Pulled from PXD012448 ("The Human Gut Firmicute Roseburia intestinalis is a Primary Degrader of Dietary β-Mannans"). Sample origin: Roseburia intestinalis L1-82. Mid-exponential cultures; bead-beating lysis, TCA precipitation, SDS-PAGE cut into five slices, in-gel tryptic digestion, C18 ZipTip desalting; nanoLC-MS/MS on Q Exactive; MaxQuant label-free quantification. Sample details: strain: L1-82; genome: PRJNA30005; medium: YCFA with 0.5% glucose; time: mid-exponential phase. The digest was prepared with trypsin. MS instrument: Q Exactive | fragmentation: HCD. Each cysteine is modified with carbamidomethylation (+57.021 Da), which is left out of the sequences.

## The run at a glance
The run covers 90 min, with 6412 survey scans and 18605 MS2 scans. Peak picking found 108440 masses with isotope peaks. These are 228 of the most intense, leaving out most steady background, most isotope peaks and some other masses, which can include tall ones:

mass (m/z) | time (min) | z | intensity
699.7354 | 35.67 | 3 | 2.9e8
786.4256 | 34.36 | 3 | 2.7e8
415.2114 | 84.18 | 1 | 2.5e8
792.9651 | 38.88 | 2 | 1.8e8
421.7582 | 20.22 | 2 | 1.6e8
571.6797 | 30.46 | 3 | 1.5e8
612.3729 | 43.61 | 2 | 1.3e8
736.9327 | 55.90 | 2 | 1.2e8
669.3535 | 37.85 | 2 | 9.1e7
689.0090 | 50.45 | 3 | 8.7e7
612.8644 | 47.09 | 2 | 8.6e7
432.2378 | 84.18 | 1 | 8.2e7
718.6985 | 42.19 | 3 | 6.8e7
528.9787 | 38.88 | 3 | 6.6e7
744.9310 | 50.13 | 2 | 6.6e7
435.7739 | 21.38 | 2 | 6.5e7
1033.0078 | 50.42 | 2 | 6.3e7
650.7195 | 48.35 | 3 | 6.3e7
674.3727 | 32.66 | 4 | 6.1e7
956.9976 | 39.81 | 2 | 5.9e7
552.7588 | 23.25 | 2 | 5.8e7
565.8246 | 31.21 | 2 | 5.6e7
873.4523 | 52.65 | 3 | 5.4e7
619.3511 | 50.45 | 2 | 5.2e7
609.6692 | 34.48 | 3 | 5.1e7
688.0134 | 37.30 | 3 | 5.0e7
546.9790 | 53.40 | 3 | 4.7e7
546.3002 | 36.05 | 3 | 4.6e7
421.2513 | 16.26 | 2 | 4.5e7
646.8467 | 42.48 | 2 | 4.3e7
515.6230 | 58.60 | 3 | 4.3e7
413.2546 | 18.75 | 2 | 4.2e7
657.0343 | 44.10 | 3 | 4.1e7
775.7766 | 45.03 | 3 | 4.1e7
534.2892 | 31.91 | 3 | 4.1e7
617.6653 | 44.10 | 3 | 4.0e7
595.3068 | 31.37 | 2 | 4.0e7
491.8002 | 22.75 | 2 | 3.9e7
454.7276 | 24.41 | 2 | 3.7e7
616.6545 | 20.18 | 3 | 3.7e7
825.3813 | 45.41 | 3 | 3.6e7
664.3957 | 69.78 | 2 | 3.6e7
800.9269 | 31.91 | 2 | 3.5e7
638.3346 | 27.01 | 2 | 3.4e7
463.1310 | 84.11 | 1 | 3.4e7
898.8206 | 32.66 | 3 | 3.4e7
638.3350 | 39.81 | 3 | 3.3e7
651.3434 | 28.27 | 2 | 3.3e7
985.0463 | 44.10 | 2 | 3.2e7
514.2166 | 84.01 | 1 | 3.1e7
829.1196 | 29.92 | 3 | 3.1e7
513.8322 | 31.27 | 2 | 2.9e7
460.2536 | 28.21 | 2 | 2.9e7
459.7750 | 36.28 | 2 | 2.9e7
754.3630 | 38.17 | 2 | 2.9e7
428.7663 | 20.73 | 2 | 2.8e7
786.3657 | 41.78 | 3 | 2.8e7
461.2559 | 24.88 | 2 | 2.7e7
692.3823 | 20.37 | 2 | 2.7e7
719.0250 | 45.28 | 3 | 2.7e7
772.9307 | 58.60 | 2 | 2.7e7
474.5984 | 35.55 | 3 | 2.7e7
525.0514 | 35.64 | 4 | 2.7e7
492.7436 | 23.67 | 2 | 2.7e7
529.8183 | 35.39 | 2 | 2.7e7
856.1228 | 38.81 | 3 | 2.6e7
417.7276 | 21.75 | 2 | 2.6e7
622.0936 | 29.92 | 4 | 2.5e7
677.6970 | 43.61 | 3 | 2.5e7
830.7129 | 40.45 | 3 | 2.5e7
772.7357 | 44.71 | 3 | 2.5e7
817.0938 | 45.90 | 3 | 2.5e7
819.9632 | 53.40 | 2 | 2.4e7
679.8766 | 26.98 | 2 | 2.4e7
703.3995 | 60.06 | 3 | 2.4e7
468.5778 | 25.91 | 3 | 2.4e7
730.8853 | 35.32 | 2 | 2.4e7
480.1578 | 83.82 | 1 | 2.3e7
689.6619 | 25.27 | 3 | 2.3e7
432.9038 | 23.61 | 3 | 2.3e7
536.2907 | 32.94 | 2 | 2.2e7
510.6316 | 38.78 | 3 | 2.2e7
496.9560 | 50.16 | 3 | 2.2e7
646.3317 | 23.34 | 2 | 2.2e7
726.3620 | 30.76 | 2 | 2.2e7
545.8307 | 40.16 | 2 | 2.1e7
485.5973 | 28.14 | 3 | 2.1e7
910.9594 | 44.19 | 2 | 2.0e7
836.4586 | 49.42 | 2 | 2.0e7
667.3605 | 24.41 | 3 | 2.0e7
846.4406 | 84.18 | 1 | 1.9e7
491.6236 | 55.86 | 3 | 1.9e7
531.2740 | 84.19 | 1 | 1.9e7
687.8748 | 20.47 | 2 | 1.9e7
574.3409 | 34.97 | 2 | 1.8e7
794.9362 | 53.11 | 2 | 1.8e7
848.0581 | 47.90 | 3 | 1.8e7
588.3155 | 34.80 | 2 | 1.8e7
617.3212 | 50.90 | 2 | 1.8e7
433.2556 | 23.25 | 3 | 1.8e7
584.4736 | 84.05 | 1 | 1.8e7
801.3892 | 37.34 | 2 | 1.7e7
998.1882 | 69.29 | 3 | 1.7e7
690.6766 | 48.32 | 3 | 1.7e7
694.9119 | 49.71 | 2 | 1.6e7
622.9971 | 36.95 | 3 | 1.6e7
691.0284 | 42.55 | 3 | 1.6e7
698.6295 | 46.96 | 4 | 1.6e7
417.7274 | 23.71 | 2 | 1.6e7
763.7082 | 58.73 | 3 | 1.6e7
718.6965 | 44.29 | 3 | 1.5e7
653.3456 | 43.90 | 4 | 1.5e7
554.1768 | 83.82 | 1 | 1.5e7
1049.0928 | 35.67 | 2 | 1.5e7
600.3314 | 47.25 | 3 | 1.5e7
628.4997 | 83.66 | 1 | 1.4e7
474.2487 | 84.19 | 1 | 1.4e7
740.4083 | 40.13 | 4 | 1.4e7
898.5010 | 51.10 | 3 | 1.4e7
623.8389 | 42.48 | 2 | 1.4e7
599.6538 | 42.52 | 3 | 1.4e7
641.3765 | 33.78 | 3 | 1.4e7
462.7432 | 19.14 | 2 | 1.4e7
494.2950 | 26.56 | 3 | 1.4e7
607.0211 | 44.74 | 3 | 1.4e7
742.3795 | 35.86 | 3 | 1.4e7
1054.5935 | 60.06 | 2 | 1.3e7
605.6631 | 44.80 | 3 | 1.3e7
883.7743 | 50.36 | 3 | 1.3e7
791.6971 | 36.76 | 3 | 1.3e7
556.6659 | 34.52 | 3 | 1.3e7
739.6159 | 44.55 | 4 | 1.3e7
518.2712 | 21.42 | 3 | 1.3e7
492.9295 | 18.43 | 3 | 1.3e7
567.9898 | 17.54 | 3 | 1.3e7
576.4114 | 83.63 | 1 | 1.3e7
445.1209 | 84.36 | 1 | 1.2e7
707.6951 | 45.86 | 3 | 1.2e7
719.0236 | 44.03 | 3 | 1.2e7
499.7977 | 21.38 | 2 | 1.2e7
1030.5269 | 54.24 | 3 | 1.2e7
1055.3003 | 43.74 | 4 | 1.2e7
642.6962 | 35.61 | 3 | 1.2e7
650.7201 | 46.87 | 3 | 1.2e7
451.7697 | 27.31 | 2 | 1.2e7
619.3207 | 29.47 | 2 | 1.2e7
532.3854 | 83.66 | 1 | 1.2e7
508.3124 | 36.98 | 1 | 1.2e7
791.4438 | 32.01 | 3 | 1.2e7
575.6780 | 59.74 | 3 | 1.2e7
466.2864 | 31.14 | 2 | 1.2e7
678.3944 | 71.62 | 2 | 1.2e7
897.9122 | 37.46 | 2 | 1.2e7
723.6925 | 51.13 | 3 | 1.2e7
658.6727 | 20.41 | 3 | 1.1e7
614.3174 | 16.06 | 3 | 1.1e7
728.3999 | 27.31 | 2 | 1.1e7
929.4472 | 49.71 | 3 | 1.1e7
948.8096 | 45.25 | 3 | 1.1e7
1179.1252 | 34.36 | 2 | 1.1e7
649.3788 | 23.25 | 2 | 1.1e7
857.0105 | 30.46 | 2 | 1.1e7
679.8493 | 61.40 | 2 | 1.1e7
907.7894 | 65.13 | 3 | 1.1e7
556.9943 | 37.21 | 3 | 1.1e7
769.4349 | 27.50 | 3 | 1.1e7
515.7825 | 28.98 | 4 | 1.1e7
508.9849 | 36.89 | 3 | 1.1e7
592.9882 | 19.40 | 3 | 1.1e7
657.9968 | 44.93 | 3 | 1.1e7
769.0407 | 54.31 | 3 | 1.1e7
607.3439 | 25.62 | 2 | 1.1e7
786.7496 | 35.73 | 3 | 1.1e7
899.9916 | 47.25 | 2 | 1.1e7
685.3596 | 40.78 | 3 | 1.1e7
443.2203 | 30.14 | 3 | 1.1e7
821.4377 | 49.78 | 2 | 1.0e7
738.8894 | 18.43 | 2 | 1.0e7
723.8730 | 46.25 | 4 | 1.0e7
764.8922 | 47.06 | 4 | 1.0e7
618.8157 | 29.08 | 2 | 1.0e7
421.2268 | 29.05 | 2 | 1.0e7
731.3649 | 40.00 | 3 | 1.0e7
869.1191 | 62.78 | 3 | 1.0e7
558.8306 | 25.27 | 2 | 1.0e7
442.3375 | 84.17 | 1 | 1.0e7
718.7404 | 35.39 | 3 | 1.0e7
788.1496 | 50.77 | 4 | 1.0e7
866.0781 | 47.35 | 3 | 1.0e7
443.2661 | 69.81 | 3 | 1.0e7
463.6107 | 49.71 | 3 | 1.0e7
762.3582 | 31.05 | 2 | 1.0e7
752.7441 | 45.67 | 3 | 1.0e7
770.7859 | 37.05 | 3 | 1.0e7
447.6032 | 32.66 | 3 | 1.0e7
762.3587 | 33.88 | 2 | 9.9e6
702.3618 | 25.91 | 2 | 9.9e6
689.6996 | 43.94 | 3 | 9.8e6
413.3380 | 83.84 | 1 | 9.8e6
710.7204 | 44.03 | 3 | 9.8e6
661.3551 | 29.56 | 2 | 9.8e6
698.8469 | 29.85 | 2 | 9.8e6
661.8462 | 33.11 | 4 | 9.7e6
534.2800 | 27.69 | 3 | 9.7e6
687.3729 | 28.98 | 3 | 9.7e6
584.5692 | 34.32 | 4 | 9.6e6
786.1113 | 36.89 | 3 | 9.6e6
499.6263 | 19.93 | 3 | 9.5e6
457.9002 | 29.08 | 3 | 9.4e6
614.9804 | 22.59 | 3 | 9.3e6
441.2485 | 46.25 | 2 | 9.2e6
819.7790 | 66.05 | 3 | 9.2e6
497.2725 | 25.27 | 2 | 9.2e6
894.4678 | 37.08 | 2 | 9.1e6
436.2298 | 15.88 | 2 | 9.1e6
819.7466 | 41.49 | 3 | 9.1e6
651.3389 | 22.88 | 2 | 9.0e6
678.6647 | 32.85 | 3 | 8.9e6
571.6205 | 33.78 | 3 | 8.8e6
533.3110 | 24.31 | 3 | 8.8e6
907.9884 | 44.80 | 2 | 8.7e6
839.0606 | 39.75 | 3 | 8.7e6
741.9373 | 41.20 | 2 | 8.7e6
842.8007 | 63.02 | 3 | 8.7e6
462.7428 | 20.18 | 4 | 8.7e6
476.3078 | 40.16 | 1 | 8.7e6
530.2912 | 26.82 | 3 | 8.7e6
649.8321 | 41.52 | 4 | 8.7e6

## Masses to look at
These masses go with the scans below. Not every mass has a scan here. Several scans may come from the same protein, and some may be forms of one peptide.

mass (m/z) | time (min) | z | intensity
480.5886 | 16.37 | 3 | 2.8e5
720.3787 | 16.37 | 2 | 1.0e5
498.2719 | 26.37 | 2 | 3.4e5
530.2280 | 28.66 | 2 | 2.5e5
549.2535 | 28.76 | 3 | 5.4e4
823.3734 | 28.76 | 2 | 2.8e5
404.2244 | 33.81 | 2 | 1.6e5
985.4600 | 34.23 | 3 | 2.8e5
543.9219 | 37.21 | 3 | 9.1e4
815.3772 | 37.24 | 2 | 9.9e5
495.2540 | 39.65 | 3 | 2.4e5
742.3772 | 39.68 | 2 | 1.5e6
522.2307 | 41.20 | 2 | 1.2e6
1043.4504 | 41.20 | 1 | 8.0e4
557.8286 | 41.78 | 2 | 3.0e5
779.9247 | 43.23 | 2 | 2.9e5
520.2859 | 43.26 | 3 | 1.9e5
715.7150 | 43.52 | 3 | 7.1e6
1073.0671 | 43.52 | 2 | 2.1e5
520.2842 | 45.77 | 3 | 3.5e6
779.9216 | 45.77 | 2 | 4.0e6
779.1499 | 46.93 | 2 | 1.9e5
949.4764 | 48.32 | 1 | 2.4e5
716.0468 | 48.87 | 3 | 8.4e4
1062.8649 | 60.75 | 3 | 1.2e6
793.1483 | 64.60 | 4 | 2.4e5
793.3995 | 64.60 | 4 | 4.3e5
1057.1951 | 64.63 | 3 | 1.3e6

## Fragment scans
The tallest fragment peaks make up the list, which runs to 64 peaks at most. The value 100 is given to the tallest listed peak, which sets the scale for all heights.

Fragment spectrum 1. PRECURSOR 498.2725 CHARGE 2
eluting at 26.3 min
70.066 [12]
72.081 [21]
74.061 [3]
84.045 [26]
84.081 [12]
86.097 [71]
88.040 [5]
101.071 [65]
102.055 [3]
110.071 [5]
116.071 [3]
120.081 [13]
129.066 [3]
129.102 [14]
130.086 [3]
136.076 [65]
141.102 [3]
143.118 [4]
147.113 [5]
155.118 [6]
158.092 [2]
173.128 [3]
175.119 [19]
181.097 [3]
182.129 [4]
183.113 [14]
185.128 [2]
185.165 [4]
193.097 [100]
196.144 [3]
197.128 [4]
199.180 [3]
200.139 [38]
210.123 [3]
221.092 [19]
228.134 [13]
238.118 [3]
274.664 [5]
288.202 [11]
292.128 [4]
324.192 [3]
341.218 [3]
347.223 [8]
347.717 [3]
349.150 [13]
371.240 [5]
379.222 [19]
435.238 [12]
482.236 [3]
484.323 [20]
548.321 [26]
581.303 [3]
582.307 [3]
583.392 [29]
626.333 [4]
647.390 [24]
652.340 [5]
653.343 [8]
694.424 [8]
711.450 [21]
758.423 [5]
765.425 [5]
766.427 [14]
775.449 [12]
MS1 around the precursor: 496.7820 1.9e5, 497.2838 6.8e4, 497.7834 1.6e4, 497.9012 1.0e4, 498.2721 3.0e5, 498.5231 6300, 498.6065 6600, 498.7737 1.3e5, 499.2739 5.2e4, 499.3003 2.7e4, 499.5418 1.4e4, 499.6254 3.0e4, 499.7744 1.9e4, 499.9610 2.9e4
Peptide matches:
* GYQVLM(+15.99)IR [99%]
Protein: N-acetylmuramoyl-L-alanine amidase LytC (lytC_1, A0AAQ2U8M6)
Annotation:
72.081  Imm-V
84.045  Imm-Q-NH3
86.097  Imm-L/I
101.071  Imm-Q
136.076  Imm-Y
158.092  y1-NH3
175.119  y1
193.097  a2
200.139  internal-QV-CO
221.092  b2
228.134  internal-QV
274.664  y4++
288.202  y2
292.128  internal-YQ
341.218  internal-QVL
349.150  b3
371.240  y3-CH4SO
435.238  y3
484.323  y4-CH4SO
548.321  y4
583.392  y5-CH4SO
647.390  y5
711.450  y6-CH4SO
758.423  y6-NH3
775.449  y6

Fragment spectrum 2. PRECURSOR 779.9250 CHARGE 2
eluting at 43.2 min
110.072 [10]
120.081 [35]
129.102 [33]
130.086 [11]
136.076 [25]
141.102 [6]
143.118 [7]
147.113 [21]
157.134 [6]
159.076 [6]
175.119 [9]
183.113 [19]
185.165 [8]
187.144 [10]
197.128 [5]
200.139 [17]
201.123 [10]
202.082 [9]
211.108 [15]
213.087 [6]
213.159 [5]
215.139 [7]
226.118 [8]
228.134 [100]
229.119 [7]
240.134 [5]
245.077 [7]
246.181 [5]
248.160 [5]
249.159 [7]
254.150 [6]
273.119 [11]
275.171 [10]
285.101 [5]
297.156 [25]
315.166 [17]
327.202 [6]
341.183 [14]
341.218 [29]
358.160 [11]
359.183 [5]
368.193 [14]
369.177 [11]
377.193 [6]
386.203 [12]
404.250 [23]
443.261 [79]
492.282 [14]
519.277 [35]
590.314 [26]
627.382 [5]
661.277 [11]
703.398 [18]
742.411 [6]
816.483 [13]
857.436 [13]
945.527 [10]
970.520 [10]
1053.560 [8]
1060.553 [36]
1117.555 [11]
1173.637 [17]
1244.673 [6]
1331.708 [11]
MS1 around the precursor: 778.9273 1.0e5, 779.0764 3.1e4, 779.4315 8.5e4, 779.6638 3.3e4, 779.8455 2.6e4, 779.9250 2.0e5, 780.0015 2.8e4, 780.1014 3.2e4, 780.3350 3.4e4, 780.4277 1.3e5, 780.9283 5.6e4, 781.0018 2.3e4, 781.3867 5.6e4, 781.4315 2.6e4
Peptide matches:
* LNSAIDELLADGTVK [99%]
Protein: ABC transporter, substrate-binding protein, family 3 (RIL182_00217, C7GCP2)
Annotation:
129.102  y1-H2O
130.086  y1-NH3
147.113  y1
159.076  internal-SA
183.113  internal-TV-H2O
200.139  a2
201.123  internal-TV
202.082  internal-NS
211.108  b2-NH3
228.134  b2
229.119  internal-ID
245.077  internal-DE
246.181  y2
273.119  internal-NSA
297.156  b3-H2O
315.166  b3
358.160  internal-IDE
368.193  b4-H2O
369.177  b4-NH3
386.203  b4
404.250  y4
519.277  y5
590.314  y6
703.398  y7
816.483  y8
945.527  y9
1060.553  y10
1173.637  y11
1244.673  y12
1331.708  y13

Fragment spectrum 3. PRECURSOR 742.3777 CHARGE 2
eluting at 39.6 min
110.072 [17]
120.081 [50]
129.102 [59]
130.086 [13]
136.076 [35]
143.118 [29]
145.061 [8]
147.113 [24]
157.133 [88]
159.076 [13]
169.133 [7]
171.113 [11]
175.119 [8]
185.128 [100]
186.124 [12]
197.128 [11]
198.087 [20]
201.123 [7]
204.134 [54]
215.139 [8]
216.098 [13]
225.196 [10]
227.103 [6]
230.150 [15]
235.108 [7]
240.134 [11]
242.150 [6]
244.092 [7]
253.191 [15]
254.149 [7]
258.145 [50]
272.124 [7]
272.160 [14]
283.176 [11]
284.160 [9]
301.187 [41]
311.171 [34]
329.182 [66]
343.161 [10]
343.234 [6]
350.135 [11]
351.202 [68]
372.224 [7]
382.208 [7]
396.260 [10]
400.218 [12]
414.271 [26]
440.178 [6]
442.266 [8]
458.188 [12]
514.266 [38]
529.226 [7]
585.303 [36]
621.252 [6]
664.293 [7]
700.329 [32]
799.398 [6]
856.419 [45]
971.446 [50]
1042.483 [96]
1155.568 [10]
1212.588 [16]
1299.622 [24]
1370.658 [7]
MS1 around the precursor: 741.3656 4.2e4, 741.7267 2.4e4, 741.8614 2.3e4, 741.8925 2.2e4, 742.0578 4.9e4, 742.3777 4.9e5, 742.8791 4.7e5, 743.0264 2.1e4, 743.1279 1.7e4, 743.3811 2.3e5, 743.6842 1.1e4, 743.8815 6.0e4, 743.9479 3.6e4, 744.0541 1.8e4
Peptide matches:
* IASGIADGVDAYFGK [99%]
Protein: N-acetylmuramoyl-L-alanine amidase LytC (lytC_1, A0AAQ2U8M6)
Annotation:
120.081  Imm-F
129.102  y1-H2O
130.086  y1-NH3
136.076  Imm-Y
143.118  internal-GI-CO
145.061  internal-SG
147.113  y1
157.133  a2
159.076  internal-AS
171.113  internal-GI
185.128  b2
186.124  y2-H2O
198.087  internal-ASG-H2O
204.134  y2
216.098  internal-ASG
235.108  internal-AY
240.134  internal-SGI-H2O
242.150  internal-GIA
244.092  internal-ADG
254.149  b3-H2O
258.145  internal-SGI
272.124  internal-DGV
272.160  b3
301.187  a4
311.171  b4-H2O
329.182  b4
343.161  internal-ADGV
350.135  internal-DAY
351.202  y3
414.271  a5
442.266  b5
514.266  y4
585.303  y5
700.329  y6
799.398  y7
856.419  y8
971.446  y9
1042.483  y10
1155.568  y11
1212.588  y12
1299.622  y13
1370.658  y14

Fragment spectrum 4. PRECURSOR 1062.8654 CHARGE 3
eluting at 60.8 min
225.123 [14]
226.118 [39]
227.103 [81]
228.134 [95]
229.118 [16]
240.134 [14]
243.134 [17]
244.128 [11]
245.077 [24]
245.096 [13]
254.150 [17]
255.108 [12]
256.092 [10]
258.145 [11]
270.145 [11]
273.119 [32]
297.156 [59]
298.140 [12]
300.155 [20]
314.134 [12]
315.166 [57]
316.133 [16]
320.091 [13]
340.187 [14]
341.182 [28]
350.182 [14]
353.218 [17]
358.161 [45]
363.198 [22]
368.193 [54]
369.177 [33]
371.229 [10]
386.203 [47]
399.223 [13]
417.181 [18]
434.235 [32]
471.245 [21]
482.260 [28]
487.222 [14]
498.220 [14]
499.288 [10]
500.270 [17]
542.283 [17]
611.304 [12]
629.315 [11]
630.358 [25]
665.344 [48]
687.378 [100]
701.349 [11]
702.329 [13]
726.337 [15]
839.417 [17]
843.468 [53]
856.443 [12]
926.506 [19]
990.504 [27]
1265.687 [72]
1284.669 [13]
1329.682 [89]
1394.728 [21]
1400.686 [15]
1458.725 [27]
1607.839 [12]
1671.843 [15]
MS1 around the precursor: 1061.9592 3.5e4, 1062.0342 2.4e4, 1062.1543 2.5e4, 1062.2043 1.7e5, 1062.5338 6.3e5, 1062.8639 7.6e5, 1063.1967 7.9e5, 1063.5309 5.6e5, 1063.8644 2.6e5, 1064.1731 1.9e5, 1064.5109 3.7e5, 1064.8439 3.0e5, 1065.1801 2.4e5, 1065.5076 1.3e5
Peptide matches:
* LNSAIDELLADGTVKEISEKYFGM(+15.99)DVSQP picked at isotope +1 [60%]
Protein: ABC transporter, substrate-binding protein, family 3 (RIL182_00217, C7GCP2), if the peptide is right
Annotation:
226.118  y2-H2O
227.103  y2-NH3
228.134  b2
240.134  internal-GTV-H2O
244.128  y2
255.108  internal-NSA-H2O
258.145  internal-GTV
273.119  internal-NSA
297.156  b3-H2O
298.140  b3-NH3
300.155  internal-AID
314.134  y3-NH3
315.166  b3
320.091  internal-GM(+15.99)D
353.218  internal-KEI-H2O
358.161  internal-IDE
368.193  b4-H2O
369.177  b4-NH3
371.229  internal-KEI
386.203  b4
471.245  internal-IDEL
482.260  b5-NH3
499.288  b5
726.337  b7-NH3
839.417  b8-NH3
856.443  b8
1394.728  b14-H2O
1400.686  y25++

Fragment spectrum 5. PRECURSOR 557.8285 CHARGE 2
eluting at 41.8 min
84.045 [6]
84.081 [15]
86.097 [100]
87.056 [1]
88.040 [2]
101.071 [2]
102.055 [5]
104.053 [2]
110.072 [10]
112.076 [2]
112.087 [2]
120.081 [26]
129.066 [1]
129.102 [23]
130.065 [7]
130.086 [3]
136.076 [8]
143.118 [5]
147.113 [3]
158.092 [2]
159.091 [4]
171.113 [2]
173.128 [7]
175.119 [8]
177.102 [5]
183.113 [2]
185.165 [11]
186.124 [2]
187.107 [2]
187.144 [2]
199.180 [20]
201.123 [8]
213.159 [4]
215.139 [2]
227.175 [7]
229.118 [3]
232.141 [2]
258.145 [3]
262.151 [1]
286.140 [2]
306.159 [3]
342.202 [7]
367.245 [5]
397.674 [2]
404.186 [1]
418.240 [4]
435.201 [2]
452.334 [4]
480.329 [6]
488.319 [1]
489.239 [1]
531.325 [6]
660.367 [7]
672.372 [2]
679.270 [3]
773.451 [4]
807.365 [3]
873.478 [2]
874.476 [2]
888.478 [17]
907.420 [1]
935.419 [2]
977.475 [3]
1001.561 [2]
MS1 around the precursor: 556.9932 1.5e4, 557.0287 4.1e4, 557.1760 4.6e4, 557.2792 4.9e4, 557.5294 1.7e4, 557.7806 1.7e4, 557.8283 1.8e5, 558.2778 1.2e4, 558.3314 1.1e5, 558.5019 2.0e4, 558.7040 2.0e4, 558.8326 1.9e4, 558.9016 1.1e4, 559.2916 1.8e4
Peptide matches:
* LLDIELSVGR [99%]
Protein: DNA ligase (ligA, C7GCC2)
Annotation:
84.045  Imm-E-H2O
86.097  Imm-L/I
88.040  Imm-D
102.055  Imm-E
112.087  Imm-R-NH3
158.092  y1-NH3
173.128  internal-LS-CO
175.119  y1
183.113  internal-LS-H2O
187.107  internal-SV
199.180  a2
201.123  internal-LS
227.175  b2
229.118  internal-LD
232.141  y2
342.202  b3
418.240  y4
531.325  y5
660.367  y6
773.451  y7
888.478  y8
1001.561  y9

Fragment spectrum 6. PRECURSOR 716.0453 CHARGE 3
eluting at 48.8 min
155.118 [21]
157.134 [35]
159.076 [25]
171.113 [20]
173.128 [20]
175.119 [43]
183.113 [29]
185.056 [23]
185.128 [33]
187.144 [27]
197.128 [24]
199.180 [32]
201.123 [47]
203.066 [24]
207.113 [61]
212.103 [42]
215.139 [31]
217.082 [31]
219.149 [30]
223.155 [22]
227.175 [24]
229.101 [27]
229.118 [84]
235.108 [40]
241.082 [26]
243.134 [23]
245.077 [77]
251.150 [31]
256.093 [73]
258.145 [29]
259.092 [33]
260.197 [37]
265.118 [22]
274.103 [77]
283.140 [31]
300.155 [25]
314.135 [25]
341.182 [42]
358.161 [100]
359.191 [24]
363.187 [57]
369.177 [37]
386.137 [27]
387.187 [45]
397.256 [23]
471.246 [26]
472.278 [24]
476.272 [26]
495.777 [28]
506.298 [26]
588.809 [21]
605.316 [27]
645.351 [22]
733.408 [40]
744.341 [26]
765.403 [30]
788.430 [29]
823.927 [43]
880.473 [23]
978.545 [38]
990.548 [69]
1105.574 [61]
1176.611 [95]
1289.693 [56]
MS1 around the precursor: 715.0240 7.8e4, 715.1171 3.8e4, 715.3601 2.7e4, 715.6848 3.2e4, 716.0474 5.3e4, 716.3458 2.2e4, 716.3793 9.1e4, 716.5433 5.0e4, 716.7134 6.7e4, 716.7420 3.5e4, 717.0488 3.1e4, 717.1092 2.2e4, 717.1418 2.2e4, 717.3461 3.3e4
Peptide matches:
* LN(+0.98)SAIDELLADGTVKEISEK [98%]
Protein: ABC transporter, substrate-binding protein, family 3 (RIL182_00217, C7GCP2)
Annotation:
201.123  a2
229.118  b2
256.093  internal-N(+0.98)SA-H2O
258.145  y2-H2O
274.103  internal-N(+0.98)SA
300.155  internal-AID
358.161  internal-IDE
359.191  a4
363.187  y3
369.177  b4-H2O
387.187  b4
471.246  internal-IDEL
476.272  y4
495.777  y9++
588.809  y11++
605.316  y5
645.351  y12++
733.408  y6
744.341  b7
823.927  y15++
880.473  y16++
990.548  y9
1105.574  y10
1176.611  y11
1289.693  y12

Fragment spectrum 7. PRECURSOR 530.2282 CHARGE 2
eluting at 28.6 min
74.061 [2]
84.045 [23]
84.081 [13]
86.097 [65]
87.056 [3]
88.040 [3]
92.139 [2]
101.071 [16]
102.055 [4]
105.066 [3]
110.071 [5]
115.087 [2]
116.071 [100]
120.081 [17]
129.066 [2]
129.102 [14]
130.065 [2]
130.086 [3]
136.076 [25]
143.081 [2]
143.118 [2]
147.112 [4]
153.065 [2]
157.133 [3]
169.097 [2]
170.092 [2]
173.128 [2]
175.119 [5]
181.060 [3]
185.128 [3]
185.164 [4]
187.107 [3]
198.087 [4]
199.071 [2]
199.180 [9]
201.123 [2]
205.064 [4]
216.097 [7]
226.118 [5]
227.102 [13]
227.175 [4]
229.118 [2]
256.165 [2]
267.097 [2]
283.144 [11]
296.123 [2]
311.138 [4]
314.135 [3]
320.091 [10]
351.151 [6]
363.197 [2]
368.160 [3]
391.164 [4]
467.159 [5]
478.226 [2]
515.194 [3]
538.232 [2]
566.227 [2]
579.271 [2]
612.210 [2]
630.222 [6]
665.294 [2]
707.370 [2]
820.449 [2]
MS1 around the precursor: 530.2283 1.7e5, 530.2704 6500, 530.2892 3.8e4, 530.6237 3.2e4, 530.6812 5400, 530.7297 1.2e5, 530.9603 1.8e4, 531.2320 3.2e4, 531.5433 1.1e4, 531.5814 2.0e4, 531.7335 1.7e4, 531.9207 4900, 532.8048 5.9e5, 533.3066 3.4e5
Peptide matches:
* YFGM(+15.99)DVSQP [99%]
Protein: ABC transporter, substrate-binding protein, family 3 (RIL182_00217, C7GCP2)
Annotation:
84.045  Imm-Q-NH3
88.040  Imm-D
101.071  Imm-Q
116.071  y1
120.081  Imm-F
136.076  Imm-Y
226.118  y2-H2O
227.102  y2-NH3
283.144  a2
311.138  b2
314.135  y3-NH3
320.091  internal-GM(+15.99)D
368.160  b3
467.159  internal-FGM(+15.99)D
515.194  b4
566.227  b5-CH4SO
612.210  b5-H2O
630.222  b5
665.294  b6-CH4SO

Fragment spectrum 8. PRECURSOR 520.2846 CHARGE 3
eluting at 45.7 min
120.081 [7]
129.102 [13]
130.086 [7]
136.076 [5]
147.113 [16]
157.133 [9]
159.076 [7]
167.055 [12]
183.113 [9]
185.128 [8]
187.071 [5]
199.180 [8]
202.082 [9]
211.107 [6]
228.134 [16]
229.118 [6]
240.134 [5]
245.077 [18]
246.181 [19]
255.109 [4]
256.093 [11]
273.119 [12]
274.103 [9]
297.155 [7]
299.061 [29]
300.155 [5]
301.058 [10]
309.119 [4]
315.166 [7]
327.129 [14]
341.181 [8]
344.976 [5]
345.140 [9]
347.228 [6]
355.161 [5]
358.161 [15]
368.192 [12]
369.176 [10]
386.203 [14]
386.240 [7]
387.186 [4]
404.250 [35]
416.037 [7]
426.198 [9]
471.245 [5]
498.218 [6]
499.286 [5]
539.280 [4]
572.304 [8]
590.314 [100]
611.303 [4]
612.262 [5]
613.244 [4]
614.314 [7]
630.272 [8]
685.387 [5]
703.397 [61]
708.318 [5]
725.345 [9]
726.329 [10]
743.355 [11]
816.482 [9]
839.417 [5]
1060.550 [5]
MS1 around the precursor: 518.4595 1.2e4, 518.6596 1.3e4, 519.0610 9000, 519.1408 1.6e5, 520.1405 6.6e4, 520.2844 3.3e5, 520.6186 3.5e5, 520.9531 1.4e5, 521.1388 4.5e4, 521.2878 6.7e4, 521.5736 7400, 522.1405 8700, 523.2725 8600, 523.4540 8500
The same neutral mass as scan 2, in a different charge state, but 2 min later. Shared peaks include that scan's b4, y1, y2, y4, y6, y7, y8 and y10.
Peptide matches:
* LNSAIDELLADGTVK [99%]
Protein: ABC transporter, substrate-binding protein, family 3 (RIL182_00217, C7GCP2)
Annotation:
129.102  y1-H2O
130.086  y1-NH3
147.113  y1
157.133  internal-AI-CO
159.076  internal-SA
185.128  internal-AI
187.071  internal-AD
202.082  internal-NS
211.107  b2-NH3
228.134  b2
229.118  internal-ID
245.077  internal-DE
246.181  y2
255.109  internal-NSA-H2O
256.093  internal-DGT-H2O
273.119  internal-NSA
274.103  internal-DGT
297.155  b3-H2O
300.155  internal-AID
315.166  b3
345.140  internal-ADGT
347.228  y3
358.161  internal-IDE
368.192  b4-H2O
369.176  b4-NH3
386.203  b4
386.240  y4-H2O
387.186  internal-SAID
404.250  y4
471.245  internal-IDEL
499.286  b5
572.304  y6-H2O
590.314  y6
614.314  b6
685.387  y7-H2O
703.397  y7
725.345  b7-H2O
726.329  b7-NH3
743.355  b7
816.482  y8
839.417  b8-NH3
1060.550  y10

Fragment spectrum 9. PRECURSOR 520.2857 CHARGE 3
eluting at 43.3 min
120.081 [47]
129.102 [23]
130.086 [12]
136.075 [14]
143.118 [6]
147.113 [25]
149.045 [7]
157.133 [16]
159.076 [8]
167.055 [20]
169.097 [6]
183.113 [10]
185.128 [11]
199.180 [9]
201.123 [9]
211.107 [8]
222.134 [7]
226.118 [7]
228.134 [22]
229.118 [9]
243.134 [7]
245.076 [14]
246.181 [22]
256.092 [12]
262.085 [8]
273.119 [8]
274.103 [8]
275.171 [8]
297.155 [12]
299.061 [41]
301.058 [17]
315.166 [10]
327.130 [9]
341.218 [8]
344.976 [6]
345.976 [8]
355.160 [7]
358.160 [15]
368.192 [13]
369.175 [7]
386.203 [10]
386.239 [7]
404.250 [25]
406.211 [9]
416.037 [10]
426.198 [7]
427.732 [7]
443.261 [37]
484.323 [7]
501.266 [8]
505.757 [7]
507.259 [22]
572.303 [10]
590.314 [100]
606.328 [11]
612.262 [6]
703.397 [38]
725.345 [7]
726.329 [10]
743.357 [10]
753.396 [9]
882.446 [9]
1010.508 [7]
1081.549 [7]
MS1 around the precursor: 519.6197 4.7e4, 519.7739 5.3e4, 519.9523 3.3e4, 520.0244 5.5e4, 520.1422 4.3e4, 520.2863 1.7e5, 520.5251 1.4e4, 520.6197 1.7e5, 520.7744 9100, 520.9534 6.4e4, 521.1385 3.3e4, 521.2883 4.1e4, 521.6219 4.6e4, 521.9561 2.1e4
The same neutral mass as scan 2, in a different charge state and at about the same time. The peaks in common include scan 2's b2, b3, b4, y1, y2, y4, y6 and y7.
Peptide matches:
* LNSAIDELLADGTVK [99%]
Protein: ABC transporter, substrate-binding protein, family 3 (RIL182_00217, C7GCP2)
Annotation:
129.102  y1-H2O
130.086  y1-NH3
147.113  y1
211.107  b2-NH3
228.134  b2
246.181  y2
256.092  internal-DGT-H2O
273.119  internal-NSA
274.103  internal-DGT
297.155  b3-H2O
315.166  b3
358.160  internal-IDE
368.192  b4-H2O
369.175  b4-NH3
386.203  b4
386.239  y4-H2O
404.250  y4
501.266  y5-H2O
572.303  y6-H2O
590.314  y6
703.397  y7
725.345  b7-H2O
726.329  b7-NH3
743.357  b7

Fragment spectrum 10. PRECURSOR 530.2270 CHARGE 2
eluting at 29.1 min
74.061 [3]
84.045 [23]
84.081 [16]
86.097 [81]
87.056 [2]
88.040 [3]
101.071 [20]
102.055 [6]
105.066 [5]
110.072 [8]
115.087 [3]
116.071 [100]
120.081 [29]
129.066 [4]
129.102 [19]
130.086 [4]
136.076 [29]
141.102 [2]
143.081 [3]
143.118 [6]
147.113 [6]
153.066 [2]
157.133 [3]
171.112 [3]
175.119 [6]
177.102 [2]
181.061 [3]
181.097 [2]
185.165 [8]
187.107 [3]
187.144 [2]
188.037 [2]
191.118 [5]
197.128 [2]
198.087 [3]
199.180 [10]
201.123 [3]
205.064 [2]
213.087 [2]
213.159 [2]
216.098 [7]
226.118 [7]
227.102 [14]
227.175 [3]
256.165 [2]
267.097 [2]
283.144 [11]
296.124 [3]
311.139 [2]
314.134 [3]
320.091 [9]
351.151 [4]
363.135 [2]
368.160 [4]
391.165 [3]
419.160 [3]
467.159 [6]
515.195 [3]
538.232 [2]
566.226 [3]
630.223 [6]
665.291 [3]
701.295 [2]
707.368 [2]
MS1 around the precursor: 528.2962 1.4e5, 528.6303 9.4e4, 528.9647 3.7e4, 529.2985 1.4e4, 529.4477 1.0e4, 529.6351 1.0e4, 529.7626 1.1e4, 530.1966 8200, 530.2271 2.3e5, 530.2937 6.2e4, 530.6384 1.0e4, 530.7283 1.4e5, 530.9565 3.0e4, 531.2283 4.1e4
The same precursor as scan 7. Shared peaks include scan 7's b2, b3, b4, b5 and y1.
Peptide matches:
* YFGM(+15.99)DVSQP [99%]
Protein: ABC transporter, substrate-binding protein, family 3 (RIL182_00217, C7GCP2)
Annotation:
84.045  Imm-Q-NH3
88.040  Imm-D
101.071  Imm-Q
116.071  y1
120.081  Imm-F
136.076  Imm-Y
226.118  y2-H2O
227.102  y2-NH3
283.144  a2
311.139  b2
314.134  y3-NH3
320.091  internal-GM(+15.99)D
368.160  b3
419.160  internal-GM(+15.99)DV
467.159  internal-FGM(+15.99)D
515.195  b4
566.226  b5-CH4SO
630.223  b5
665.291  b6-CH4SO

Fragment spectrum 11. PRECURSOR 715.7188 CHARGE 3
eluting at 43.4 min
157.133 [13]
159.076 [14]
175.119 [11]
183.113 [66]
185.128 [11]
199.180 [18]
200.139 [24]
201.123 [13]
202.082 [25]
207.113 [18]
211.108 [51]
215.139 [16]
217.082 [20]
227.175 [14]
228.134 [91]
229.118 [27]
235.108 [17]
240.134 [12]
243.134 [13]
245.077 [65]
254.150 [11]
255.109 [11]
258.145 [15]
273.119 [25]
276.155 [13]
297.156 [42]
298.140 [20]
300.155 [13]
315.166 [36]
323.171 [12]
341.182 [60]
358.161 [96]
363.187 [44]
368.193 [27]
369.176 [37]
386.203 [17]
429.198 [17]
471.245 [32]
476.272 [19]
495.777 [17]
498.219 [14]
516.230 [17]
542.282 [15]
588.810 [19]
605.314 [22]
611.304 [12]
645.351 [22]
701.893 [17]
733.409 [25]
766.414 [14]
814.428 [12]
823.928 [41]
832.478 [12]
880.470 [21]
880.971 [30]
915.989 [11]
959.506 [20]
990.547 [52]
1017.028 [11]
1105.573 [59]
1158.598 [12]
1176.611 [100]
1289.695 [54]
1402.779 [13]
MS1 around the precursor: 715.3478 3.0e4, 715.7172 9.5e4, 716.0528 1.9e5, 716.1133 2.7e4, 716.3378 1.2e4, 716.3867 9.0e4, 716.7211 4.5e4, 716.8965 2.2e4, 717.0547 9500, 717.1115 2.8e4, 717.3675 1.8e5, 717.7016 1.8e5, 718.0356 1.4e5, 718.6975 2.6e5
Compared with scan 6, the neutral mass is about 0.98 Da lighter. The peaks in common include that scan's y9++, y10, y11, y11++, y12, y12++, y15++ and y16++. Moved by the same mass: scan 6's b2 to 228.134, b4 to 386.203.
Peptide matches:
* LNSAIDELLADGTVKEISEK [99%]
Protein: ABC transporter, substrate-binding protein, family 3 (RIL182_00217, C7GCP2)
Annotation:
157.133  internal-AI-CO
159.076  internal-SA
183.113  internal-TV-H2O
185.128  internal-AI
199.180  internal-LL-CO
200.139  a2
201.123  internal-TV
202.082  internal-NS
211.108  b2-NH3
215.139  internal-EL-CO
217.082  internal-SE
227.175  internal-LL
228.134  b2
229.118  internal-ID
243.134  internal-EL
245.077  internal-DE
255.109  internal-NSA-H2O
258.145  y2-H2O
273.119  internal-NSA
276.155  y2
297.156  b3-H2O
298.140  b3-NH3
300.155  internal-AID
315.166  b3
358.161  internal-IDE
363.187  y3
368.193  b4-H2O
369.176  b4-NH3
386.203  b4
429.198  internal-AIDE
471.245  internal-IDEL
476.272  y4
495.777  y9++
588.810  y11++
605.314  y5
645.351  y12++
701.893  y13++
733.409  y6
766.414  y14++
823.928  y15++
832.478  y7
880.470  y16++
880.971  y16++ isotope
915.989  y17++
959.506  y18++
990.547  y9
1105.573  y10
1158.598  y11-H2O
1176.611  y11
1289.695  y12
1402.779  y13

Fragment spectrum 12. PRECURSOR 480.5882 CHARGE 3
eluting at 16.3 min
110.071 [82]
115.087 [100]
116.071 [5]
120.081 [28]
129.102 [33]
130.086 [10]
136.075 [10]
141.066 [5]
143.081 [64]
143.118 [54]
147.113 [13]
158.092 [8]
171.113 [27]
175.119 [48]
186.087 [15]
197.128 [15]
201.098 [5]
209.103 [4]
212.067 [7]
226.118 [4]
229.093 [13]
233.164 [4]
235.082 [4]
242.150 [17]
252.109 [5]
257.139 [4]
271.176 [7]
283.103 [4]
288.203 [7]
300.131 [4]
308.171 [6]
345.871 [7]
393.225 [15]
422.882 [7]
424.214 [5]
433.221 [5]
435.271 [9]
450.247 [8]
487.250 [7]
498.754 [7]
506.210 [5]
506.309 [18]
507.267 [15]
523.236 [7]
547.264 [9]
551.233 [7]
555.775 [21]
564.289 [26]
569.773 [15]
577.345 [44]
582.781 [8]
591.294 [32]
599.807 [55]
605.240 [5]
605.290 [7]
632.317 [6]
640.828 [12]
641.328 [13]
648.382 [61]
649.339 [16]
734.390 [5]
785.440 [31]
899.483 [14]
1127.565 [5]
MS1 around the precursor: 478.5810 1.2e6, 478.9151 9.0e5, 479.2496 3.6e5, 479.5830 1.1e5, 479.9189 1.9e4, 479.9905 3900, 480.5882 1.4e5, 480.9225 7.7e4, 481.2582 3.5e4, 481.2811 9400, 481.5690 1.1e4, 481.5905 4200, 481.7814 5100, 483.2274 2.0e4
Peptide matches:
* AAVANNNHAAAFIR [99%]
Protein: N-acetylmuramoyl-L-alanine amidase LytC (lytC_1, A0AAQ2U8M6)
Annotation:
110.071  Imm-H
115.087  a2
120.081  Imm-F
143.081  b2
143.118  internal-AV-CO
158.092  y1-NH3
171.113  internal-AV
175.119  y1
186.087  internal-AN
201.098  internal-NN-CO
209.103  internal-HA
229.093  internal-NN
242.150  b3
252.109  internal-NH
271.176  y2-NH3
288.203  y2
300.131  internal-ANN
393.225  y7++
435.271  y3
450.247  y8++
498.754  y9-NH3++
506.309  y4
507.267  y9++
555.775  y10-NH3++
564.289  y10++
577.345  y5
591.294  y11-NH3++
599.807  y11++
640.828  y12-NH3++
641.328  y12-NH3++ isotope
648.382  y6
649.339  y12++
785.440  y7
899.483  y8
1127.565  y10

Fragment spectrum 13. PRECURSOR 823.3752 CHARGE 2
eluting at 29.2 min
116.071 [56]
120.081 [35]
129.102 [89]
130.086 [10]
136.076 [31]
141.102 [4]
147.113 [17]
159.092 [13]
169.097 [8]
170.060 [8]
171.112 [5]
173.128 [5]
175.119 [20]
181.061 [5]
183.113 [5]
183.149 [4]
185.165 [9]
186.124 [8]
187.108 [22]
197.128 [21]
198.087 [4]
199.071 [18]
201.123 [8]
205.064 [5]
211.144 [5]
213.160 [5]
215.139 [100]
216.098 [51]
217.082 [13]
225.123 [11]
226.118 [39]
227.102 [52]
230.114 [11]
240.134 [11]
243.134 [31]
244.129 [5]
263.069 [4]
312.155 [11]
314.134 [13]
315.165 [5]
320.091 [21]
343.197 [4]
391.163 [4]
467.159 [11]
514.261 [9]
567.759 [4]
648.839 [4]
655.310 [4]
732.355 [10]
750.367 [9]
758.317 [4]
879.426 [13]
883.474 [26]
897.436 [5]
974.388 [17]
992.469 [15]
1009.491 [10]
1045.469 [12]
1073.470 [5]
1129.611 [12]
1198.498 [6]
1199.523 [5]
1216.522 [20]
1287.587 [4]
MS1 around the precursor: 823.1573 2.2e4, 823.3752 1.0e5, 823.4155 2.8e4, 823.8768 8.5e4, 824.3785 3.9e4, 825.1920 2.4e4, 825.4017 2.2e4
Compared with scan 7, the neutral mass is about 586.29 Da heavier. Shared peaks include that scan's y1. Moved by the same mass: scan 7's b2 to 897.436 (b7 here), b5 to 1216.522 (b10 here).
Peptide matches:
* EISEKYFGM(+15.99)DVSQP [90%]
Protein: ABC transporter, substrate-binding protein, family 3 (RIL182_00217, C7GCP2)
Annotation:
116.071  y1
120.081  Imm-F
136.076  Imm-Y
169.097  internal-VS-H2O
173.128  internal-IS-CO
183.113  internal-IS-H2O
187.108  internal-VS
198.087  internal-SQ-H2O
199.071  internal-SE-H2O
201.123  internal-IS
205.064  internal-GM(+15.99)
215.139  a2
216.098  internal-SQ
217.082  internal-SE
225.123  b2-H2O
226.118  y2-H2O
227.102  y2-NH3
243.134  b2
244.129  y2
263.069  internal-M(+15.99)D
312.155  b3-H2O
314.134  y3-NH3
315.165  internal-VSQ
320.091  internal-GM(+15.99)D
467.159  internal-FGM(+15.99)D
732.355  b6-H2O
750.367  b6
879.426  b7-H2O
897.436  b7
1216.522  b10

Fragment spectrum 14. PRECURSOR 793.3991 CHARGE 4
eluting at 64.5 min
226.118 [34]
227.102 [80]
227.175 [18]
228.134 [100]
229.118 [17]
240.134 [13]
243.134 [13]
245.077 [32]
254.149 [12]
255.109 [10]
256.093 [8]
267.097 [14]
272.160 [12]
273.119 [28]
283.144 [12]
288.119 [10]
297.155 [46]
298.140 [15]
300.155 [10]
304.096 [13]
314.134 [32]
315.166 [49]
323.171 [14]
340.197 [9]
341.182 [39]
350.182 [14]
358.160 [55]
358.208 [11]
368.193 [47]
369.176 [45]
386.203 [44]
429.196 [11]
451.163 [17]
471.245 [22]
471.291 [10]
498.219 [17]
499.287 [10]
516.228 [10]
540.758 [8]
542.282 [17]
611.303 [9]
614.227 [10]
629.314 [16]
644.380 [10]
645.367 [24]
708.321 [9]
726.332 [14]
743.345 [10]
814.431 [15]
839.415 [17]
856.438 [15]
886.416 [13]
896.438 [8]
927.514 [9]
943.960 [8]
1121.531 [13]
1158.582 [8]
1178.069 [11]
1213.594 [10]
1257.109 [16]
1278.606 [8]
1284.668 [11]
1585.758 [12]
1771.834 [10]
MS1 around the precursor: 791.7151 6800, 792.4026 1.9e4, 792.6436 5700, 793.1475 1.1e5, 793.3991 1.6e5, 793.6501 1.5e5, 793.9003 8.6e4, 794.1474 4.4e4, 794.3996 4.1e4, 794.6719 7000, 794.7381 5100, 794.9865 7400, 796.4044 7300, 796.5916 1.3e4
Peptide matches:
* LNSAIDELLADGTVKEISEKYFGMDVSQP picked at isotope +1 [90%]
Protein: ABC transporter, substrate-binding protein, family 3 (RIL182_00217, C7GCP2)
Annotation:
226.118  y2-H2O
227.102  y2-NH3
227.175  internal-LL
228.134  b2
229.118  internal-ID
243.134  internal-EL
245.077  internal-DE
254.149  internal-SAI-H2O
255.109  internal-NSA-H2O
272.160  internal-SAI
273.119  internal-NSA
297.155  b3-H2O
298.140  b3-NH3
300.155  internal-AID
304.096  internal-GMD
314.134  y3-NH3
315.166  b3
358.160  internal-IDE
358.208  a4
368.193  b4-H2O
369.176  b4-NH3
386.203  b4
429.196  internal-AIDE
451.163  internal-FGMD
471.245  internal-IDEL
471.291  a5
499.287  b5
726.332  b7-NH3
839.415  b8-NH3
856.438  b8

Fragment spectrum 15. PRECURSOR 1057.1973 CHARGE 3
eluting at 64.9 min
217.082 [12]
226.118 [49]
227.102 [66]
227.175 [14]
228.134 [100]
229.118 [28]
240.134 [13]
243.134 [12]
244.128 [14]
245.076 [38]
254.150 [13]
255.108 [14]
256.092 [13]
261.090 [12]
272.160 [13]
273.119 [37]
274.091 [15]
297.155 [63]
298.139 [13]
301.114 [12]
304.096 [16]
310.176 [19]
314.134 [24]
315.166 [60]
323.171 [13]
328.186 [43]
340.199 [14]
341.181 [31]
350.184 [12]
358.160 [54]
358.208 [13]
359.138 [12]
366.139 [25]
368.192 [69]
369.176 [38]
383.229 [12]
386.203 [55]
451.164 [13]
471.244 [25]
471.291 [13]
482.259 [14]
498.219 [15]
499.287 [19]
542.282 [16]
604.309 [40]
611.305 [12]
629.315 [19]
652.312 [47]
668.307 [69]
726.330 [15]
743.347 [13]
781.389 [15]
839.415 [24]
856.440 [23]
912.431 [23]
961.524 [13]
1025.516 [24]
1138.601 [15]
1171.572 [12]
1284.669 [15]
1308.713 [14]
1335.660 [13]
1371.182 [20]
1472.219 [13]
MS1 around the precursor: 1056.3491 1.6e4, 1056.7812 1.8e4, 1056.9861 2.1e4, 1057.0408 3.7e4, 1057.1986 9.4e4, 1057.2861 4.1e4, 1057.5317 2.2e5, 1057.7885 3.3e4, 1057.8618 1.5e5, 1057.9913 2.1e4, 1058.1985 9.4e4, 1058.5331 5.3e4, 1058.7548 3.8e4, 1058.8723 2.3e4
Compared with scan 11, this peptide measures about 1024.44 Da heavier. Shared peaks include that scan's b2, b3 and b4.
Peptide matches:
* LNSAIDELLADGTVKEISEKYFGMDVSQP [90%]
Protein: ABC transporter, substrate-binding protein, family 3 (RIL182_00217, C7GCP2)
Annotation:
226.118  y2-H2O
227.102  y2-NH3
228.134  b2
244.128  y2
254.150  internal-SAI-H2O
255.108  internal-NSA-H2O
272.160  internal-SAI
273.119  internal-NSA
297.155  b3-H2O
298.139  b3-NH3
304.096  internal-GMD
314.134  y3-NH3
315.166  b3
358.160  internal-IDE
358.208  a4
368.192  b4-H2O
369.176  b4-NH3
386.203  b4
451.164  internal-FGMD
471.244  internal-IDEL
471.291  a5
482.259  b5-NH3
499.287  b5
726.330  b7-NH3
839.415  b8-NH3
856.440  b8

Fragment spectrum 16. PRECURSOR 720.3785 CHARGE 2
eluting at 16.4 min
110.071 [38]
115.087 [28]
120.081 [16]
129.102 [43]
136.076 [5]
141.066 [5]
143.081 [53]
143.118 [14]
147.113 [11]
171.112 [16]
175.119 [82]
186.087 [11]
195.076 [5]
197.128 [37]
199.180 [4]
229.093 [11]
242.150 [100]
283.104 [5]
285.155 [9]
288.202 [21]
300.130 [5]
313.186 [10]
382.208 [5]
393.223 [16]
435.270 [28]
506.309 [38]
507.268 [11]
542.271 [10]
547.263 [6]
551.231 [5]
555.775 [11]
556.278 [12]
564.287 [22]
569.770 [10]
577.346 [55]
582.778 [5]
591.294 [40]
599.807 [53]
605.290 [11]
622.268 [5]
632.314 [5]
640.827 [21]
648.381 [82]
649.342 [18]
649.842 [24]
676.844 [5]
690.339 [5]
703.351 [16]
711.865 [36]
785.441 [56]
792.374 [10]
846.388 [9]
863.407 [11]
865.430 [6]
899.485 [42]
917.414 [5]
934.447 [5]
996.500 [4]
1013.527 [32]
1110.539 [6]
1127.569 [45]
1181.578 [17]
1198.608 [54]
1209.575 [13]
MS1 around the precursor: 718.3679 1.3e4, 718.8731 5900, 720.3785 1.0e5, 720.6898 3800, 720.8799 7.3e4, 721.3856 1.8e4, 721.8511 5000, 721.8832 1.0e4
Same neutral mass as scan 12, in a different charge state and at about the same time. Recurring here: that scan's y7, y7++, y8, y9++, y10, y10++, y11++ and y12++.
Peptide matches:
* AAVANNNHAAAFIR [99%]
Protein: N-acetylmuramoyl-L-alanine amidase LytC (lytC_1, A0AAQ2U8M6)
Annotation:
110.071  Imm-H
115.087  a2
120.081  Imm-F
143.081  b2
143.118  internal-AV-CO
171.112  internal-AV
175.119  y1
186.087  internal-AN
229.093  internal-NN
242.150  b3
285.155  internal-VAN
288.202  y2
300.130  internal-ANN
313.186  b4
393.223  y7++
435.270  y3
506.309  y4
507.268  y9++
555.775  y10-NH3++
556.278  y10-NH3++ isotope
564.287  y10++
577.346  y5
591.294  y11-NH3++
599.807  y11++
640.827  y12-NH3++
648.381  y6
649.342  y12++
649.842  y12++ isotope
711.865  precursor-NH3++
785.441  y7
792.374  b8
846.388  b9-NH3
863.407  b9
899.485  y8
917.414  b10-NH3
934.447  b10
996.500  y9-NH3
1013.527  y9
1110.539  y10-NH3
1127.569  y10
1181.578  y11-NH3
1198.608  y11

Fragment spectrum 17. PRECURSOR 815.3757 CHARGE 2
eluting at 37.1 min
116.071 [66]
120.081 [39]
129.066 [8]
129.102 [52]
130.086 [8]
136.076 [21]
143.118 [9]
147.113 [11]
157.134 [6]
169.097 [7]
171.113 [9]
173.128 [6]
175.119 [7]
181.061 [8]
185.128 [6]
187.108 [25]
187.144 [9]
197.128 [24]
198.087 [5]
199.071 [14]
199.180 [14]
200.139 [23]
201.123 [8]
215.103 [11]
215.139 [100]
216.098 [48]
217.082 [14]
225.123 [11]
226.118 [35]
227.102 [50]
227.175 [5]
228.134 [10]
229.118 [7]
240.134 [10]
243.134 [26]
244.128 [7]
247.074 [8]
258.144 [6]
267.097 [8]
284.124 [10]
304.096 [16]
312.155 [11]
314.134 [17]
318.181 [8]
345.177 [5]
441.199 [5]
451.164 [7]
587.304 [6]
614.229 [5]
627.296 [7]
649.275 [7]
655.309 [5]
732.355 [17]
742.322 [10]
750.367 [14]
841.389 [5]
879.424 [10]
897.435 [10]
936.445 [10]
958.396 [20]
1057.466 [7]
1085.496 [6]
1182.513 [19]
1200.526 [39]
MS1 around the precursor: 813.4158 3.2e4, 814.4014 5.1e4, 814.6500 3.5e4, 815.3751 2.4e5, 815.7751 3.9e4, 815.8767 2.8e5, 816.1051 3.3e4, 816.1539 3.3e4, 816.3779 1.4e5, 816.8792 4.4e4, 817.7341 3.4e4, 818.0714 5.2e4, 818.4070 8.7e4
Against scan 13, this peptide measures about 16.00 Da lighter. Recurring here: that scan's b2, b6, b7, y1 and y2. Moved by the same mass: scan 13's b10 to 1200.526.
Peptide matches:
* EISEKYFGMDVSQP [99%]
Protein: ABC transporter, substrate-binding protein, family 3 (RIL182_00217, C7GCP2)
Annotation:
116.071  y1
120.081  Imm-F
136.076  Imm-Y
169.097  internal-VS-H2O
173.128  internal-IS-CO
187.108  internal-VS
198.087  internal-SQ-H2O
199.071  internal-SE-H2O
201.123  internal-IS
215.103  internal-DV
215.139  a2
216.098  internal-SQ
217.082  internal-SE
225.123  b2-H2O
226.118  y2-H2O
227.102  y2-NH3
240.134  internal-EK-H2O
243.134  b2
244.128  y2
247.074  internal-MD
258.144  internal-EK
304.096  internal-GMD
312.155  b3-H2O
314.134  y3-NH3
345.177  internal-SEK
441.199  b4-H2O
451.164  internal-FGMD
587.304  b5
732.355  b6-H2O
750.367  b6
879.424  b7-H2O
897.435  b7
936.445  b8-H2O
1085.496  b9
1182.513  b10-H2O
1200.526  b10

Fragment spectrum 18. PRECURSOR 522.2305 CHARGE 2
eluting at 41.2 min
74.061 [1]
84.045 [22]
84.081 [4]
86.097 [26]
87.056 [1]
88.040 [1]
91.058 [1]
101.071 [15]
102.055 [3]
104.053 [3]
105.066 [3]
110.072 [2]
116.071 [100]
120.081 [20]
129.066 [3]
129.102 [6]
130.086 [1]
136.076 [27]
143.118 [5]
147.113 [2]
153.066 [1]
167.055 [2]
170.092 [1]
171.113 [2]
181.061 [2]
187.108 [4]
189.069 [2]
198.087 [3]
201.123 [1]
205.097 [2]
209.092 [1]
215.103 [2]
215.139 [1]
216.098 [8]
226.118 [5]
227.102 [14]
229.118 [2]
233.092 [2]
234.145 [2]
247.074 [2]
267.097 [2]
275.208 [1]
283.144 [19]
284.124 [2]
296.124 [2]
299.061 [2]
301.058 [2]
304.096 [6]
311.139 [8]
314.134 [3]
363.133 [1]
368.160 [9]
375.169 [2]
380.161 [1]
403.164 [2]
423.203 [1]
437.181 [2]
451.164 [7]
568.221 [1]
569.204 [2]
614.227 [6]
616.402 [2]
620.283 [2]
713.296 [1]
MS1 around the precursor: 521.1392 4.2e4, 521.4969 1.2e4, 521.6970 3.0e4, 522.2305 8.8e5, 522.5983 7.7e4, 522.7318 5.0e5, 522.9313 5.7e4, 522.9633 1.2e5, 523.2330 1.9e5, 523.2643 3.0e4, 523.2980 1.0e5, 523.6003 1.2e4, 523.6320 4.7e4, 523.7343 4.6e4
Relative to scan 10, this peptide measures about 15.99 Da lighter. Shared peaks include scan 10's b2, b3 and y1. Shifted by that mass: that scan's b5 to 614.227.
Peptide matches:
* YFGMDVSQP [98%]
Protein: ABC transporter, substrate-binding protein, family 3 (RIL182_00217, C7GCP2)
Annotation:
84.045  Imm-Q-NH3
88.040  Imm-D
101.071  Imm-Q
104.053  Imm-M
116.071  y1
120.081  Imm-F
136.076  Imm-Y
187.108  internal-VS
189.069  internal-GM
198.087  internal-SQ-H2O
205.097  internal-FG
215.103  internal-DV
216.098  internal-SQ
226.118  y2-H2O
227.102  y2-NH3
247.074  internal-MD
283.144  a2
304.096  internal-GMD
311.139  b2
314.134  y3-NH3
368.160  b3
403.164  internal-GMDV
451.164  internal-FGMD
614.227  b5
713.296  b6

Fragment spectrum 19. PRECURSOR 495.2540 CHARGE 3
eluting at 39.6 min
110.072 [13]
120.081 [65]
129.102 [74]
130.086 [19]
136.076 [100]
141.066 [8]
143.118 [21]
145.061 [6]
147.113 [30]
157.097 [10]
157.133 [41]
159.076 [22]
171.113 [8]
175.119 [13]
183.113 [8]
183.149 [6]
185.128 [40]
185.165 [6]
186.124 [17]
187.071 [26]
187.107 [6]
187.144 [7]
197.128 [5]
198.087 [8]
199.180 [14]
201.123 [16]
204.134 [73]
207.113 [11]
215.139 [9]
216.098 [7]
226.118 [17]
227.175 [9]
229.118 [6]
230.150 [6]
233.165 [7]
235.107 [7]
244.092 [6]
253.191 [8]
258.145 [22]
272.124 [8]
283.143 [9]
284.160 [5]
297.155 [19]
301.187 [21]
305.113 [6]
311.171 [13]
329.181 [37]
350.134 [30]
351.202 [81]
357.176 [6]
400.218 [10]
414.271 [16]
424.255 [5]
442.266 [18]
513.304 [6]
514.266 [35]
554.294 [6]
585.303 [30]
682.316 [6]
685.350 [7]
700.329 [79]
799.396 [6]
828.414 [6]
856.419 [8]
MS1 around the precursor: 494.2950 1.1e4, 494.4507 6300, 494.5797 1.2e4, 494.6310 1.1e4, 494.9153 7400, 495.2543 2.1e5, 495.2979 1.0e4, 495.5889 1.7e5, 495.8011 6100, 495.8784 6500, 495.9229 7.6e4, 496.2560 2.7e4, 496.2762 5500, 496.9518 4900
Same neutral mass as scan 3, at another charge and at about the same time. The peaks in common include scan 3's y1, y2, y3, y4, y5, y6, y7 and y8.
Peptide matches:
* IASGIADGVDAYFGK [99%]
Protein: N-acetylmuramoyl-L-alanine amidase LytC (lytC_1, A0AAQ2U8M6)
Annotation:
120.081  Imm-F
129.102  y1-H2O
130.086  y1-NH3
136.076  Imm-Y
141.066  internal-AS-H2O
143.118  internal-GI-CO
145.061  internal-SG
147.113  y1
157.097  internal-GV
157.133  a2
159.076  internal-AS
171.113  internal-GI
185.128  b2
186.124  y2-H2O
187.071  internal-AD
187.107  y2-NH3
198.087  internal-ASG-H2O
204.134  y2
207.113  internal-AY-CO
216.098  internal-ASG
235.107  internal-AY
244.092  internal-ADG
258.145  internal-SGI
272.124  internal-DGV
301.187  a4
311.171  b4-H2O
329.181  b4
350.134  internal-DAY
351.202  y3
357.176  internal-GIAD
414.271  a5
424.255  b5-H2O
442.266  b5
513.304  b6
514.266  y4
585.303  y5
682.316  y6-H2O
685.350  b8
700.329  y6
799.396  y7
856.419  y8

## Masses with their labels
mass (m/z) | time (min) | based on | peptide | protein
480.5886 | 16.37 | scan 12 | AAVANNNHAAAFIR | N-acetylmuramoyl-L-alanine amidase LytC (A0AAQ2U8M6)
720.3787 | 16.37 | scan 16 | AAVANNNHAAAFIR | N-acetylmuramoyl-L-alanine amidase LytC (A0AAQ2U8M6)
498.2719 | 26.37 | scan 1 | GYQVLM(+15.99)IR | N-acetylmuramoyl-L-alanine amidase LytC (A0AAQ2U8M6)
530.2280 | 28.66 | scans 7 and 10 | YFGM(+15.99)DVSQP | ABC transporter, substrate-binding protein, family 3 (C7GCP2)
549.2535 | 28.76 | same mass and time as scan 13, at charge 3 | EISEKYFGM(+15.99)DVSQP | ABC transporter, substrate-binding protein, family 3 (C7GCP2)
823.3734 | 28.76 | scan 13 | EISEKYFGM(+15.99)DVSQP | ABC transporter, substrate-binding protein, family 3 (C7GCP2)
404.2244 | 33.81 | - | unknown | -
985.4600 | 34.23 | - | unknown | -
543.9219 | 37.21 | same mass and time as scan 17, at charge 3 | EISEKYFGMDVSQP | ABC transporter, substrate-binding protein, family 3 (C7GCP2)
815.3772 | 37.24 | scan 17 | EISEKYFGMDVSQP | ABC transporter, substrate-binding protein, family 3 (C7GCP2)
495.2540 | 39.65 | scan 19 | IASGIADGVDAYFGK | N-acetylmuramoyl-L-alanine amidase LytC (A0AAQ2U8M6)
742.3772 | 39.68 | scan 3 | IASGIADGVDAYFGK | N-acetylmuramoyl-L-alanine amidase LytC (A0AAQ2U8M6)
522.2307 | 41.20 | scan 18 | YFGMDVSQP | ABC transporter, substrate-binding protein, family 3 (C7GCP2)
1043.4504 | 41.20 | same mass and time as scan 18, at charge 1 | YFGMDVSQP | ABC transporter, substrate-binding protein, family 3 (C7GCP2)
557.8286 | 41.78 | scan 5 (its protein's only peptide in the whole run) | LLDIELSVGR | ligA (rests on one peptide)
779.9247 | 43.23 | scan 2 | LNSAIDELLADGTVK | ABC transporter, substrate-binding protein, family 3 (C7GCP2)
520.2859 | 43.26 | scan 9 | LNSAIDELLADGTVK | ABC transporter, substrate-binding protein, family 3 (C7GCP2)
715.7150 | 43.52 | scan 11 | LNSAIDELLADGTVKEISEK | ABC transporter, substrate-binding protein, family 3 (C7GCP2)
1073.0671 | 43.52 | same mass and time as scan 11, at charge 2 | LNSAIDELLADGTVKEISEK | ABC transporter, substrate-binding protein, family 3 (C7GCP2)
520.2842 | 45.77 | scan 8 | LNSAIDELLADGTVK | ABC transporter, substrate-binding protein, family 3 (C7GCP2)
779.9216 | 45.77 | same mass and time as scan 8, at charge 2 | LNSAIDELLADGTVK | ABC transporter, substrate-binding protein, family 3 (C7GCP2)
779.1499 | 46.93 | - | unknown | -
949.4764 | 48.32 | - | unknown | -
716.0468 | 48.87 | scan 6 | LN(+0.98)SAIDELLADGTVKEISEK | ABC transporter, substrate-binding protein, family 3 (C7GCP2)
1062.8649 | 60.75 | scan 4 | LNSAIDELLADGTVKEISEKYFGM(+15.99)DVSQP picked at isotope +1 (uncertain) | ABC transporter, substrate-binding protein, family 3 (C7GCP2), if the peptide is right
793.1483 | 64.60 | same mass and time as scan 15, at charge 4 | LNSAIDELLADGTVKEISEKYFGMDVSQP | ABC transporter, substrate-binding protein, family 3 (C7GCP2)
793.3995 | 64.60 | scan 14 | LNSAIDELLADGTVKEISEKYFGMDVSQP picked at isotope +1 | ABC transporter, substrate-binding protein, family 3 (C7GCP2)
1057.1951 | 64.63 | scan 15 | LNSAIDELLADGTVKEISEKYFGMDVSQP | ABC transporter, substrate-binding protein, family 3 (C7GCP2)

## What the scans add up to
- Scans 1, 3, 12, 16 and 19: 3 peptides of N-acetylmuramoyl-L-alanine amidase LytC (lytC_1, A0AAQ2U8M6). These scans cover residues 220-227, 240-253 and 350-364 of its 364 residues.
- Scans 2, 6, 7, 8, 9, 10, 11, 13, 14, 15, 17 and 18: 5 peptides of ABC transporter, substrate-binding protein, family 3 (RIL182_00217, C7GCP2). These scans cover residues 256-284 of its 284 residues. Scan 4 may belong here too.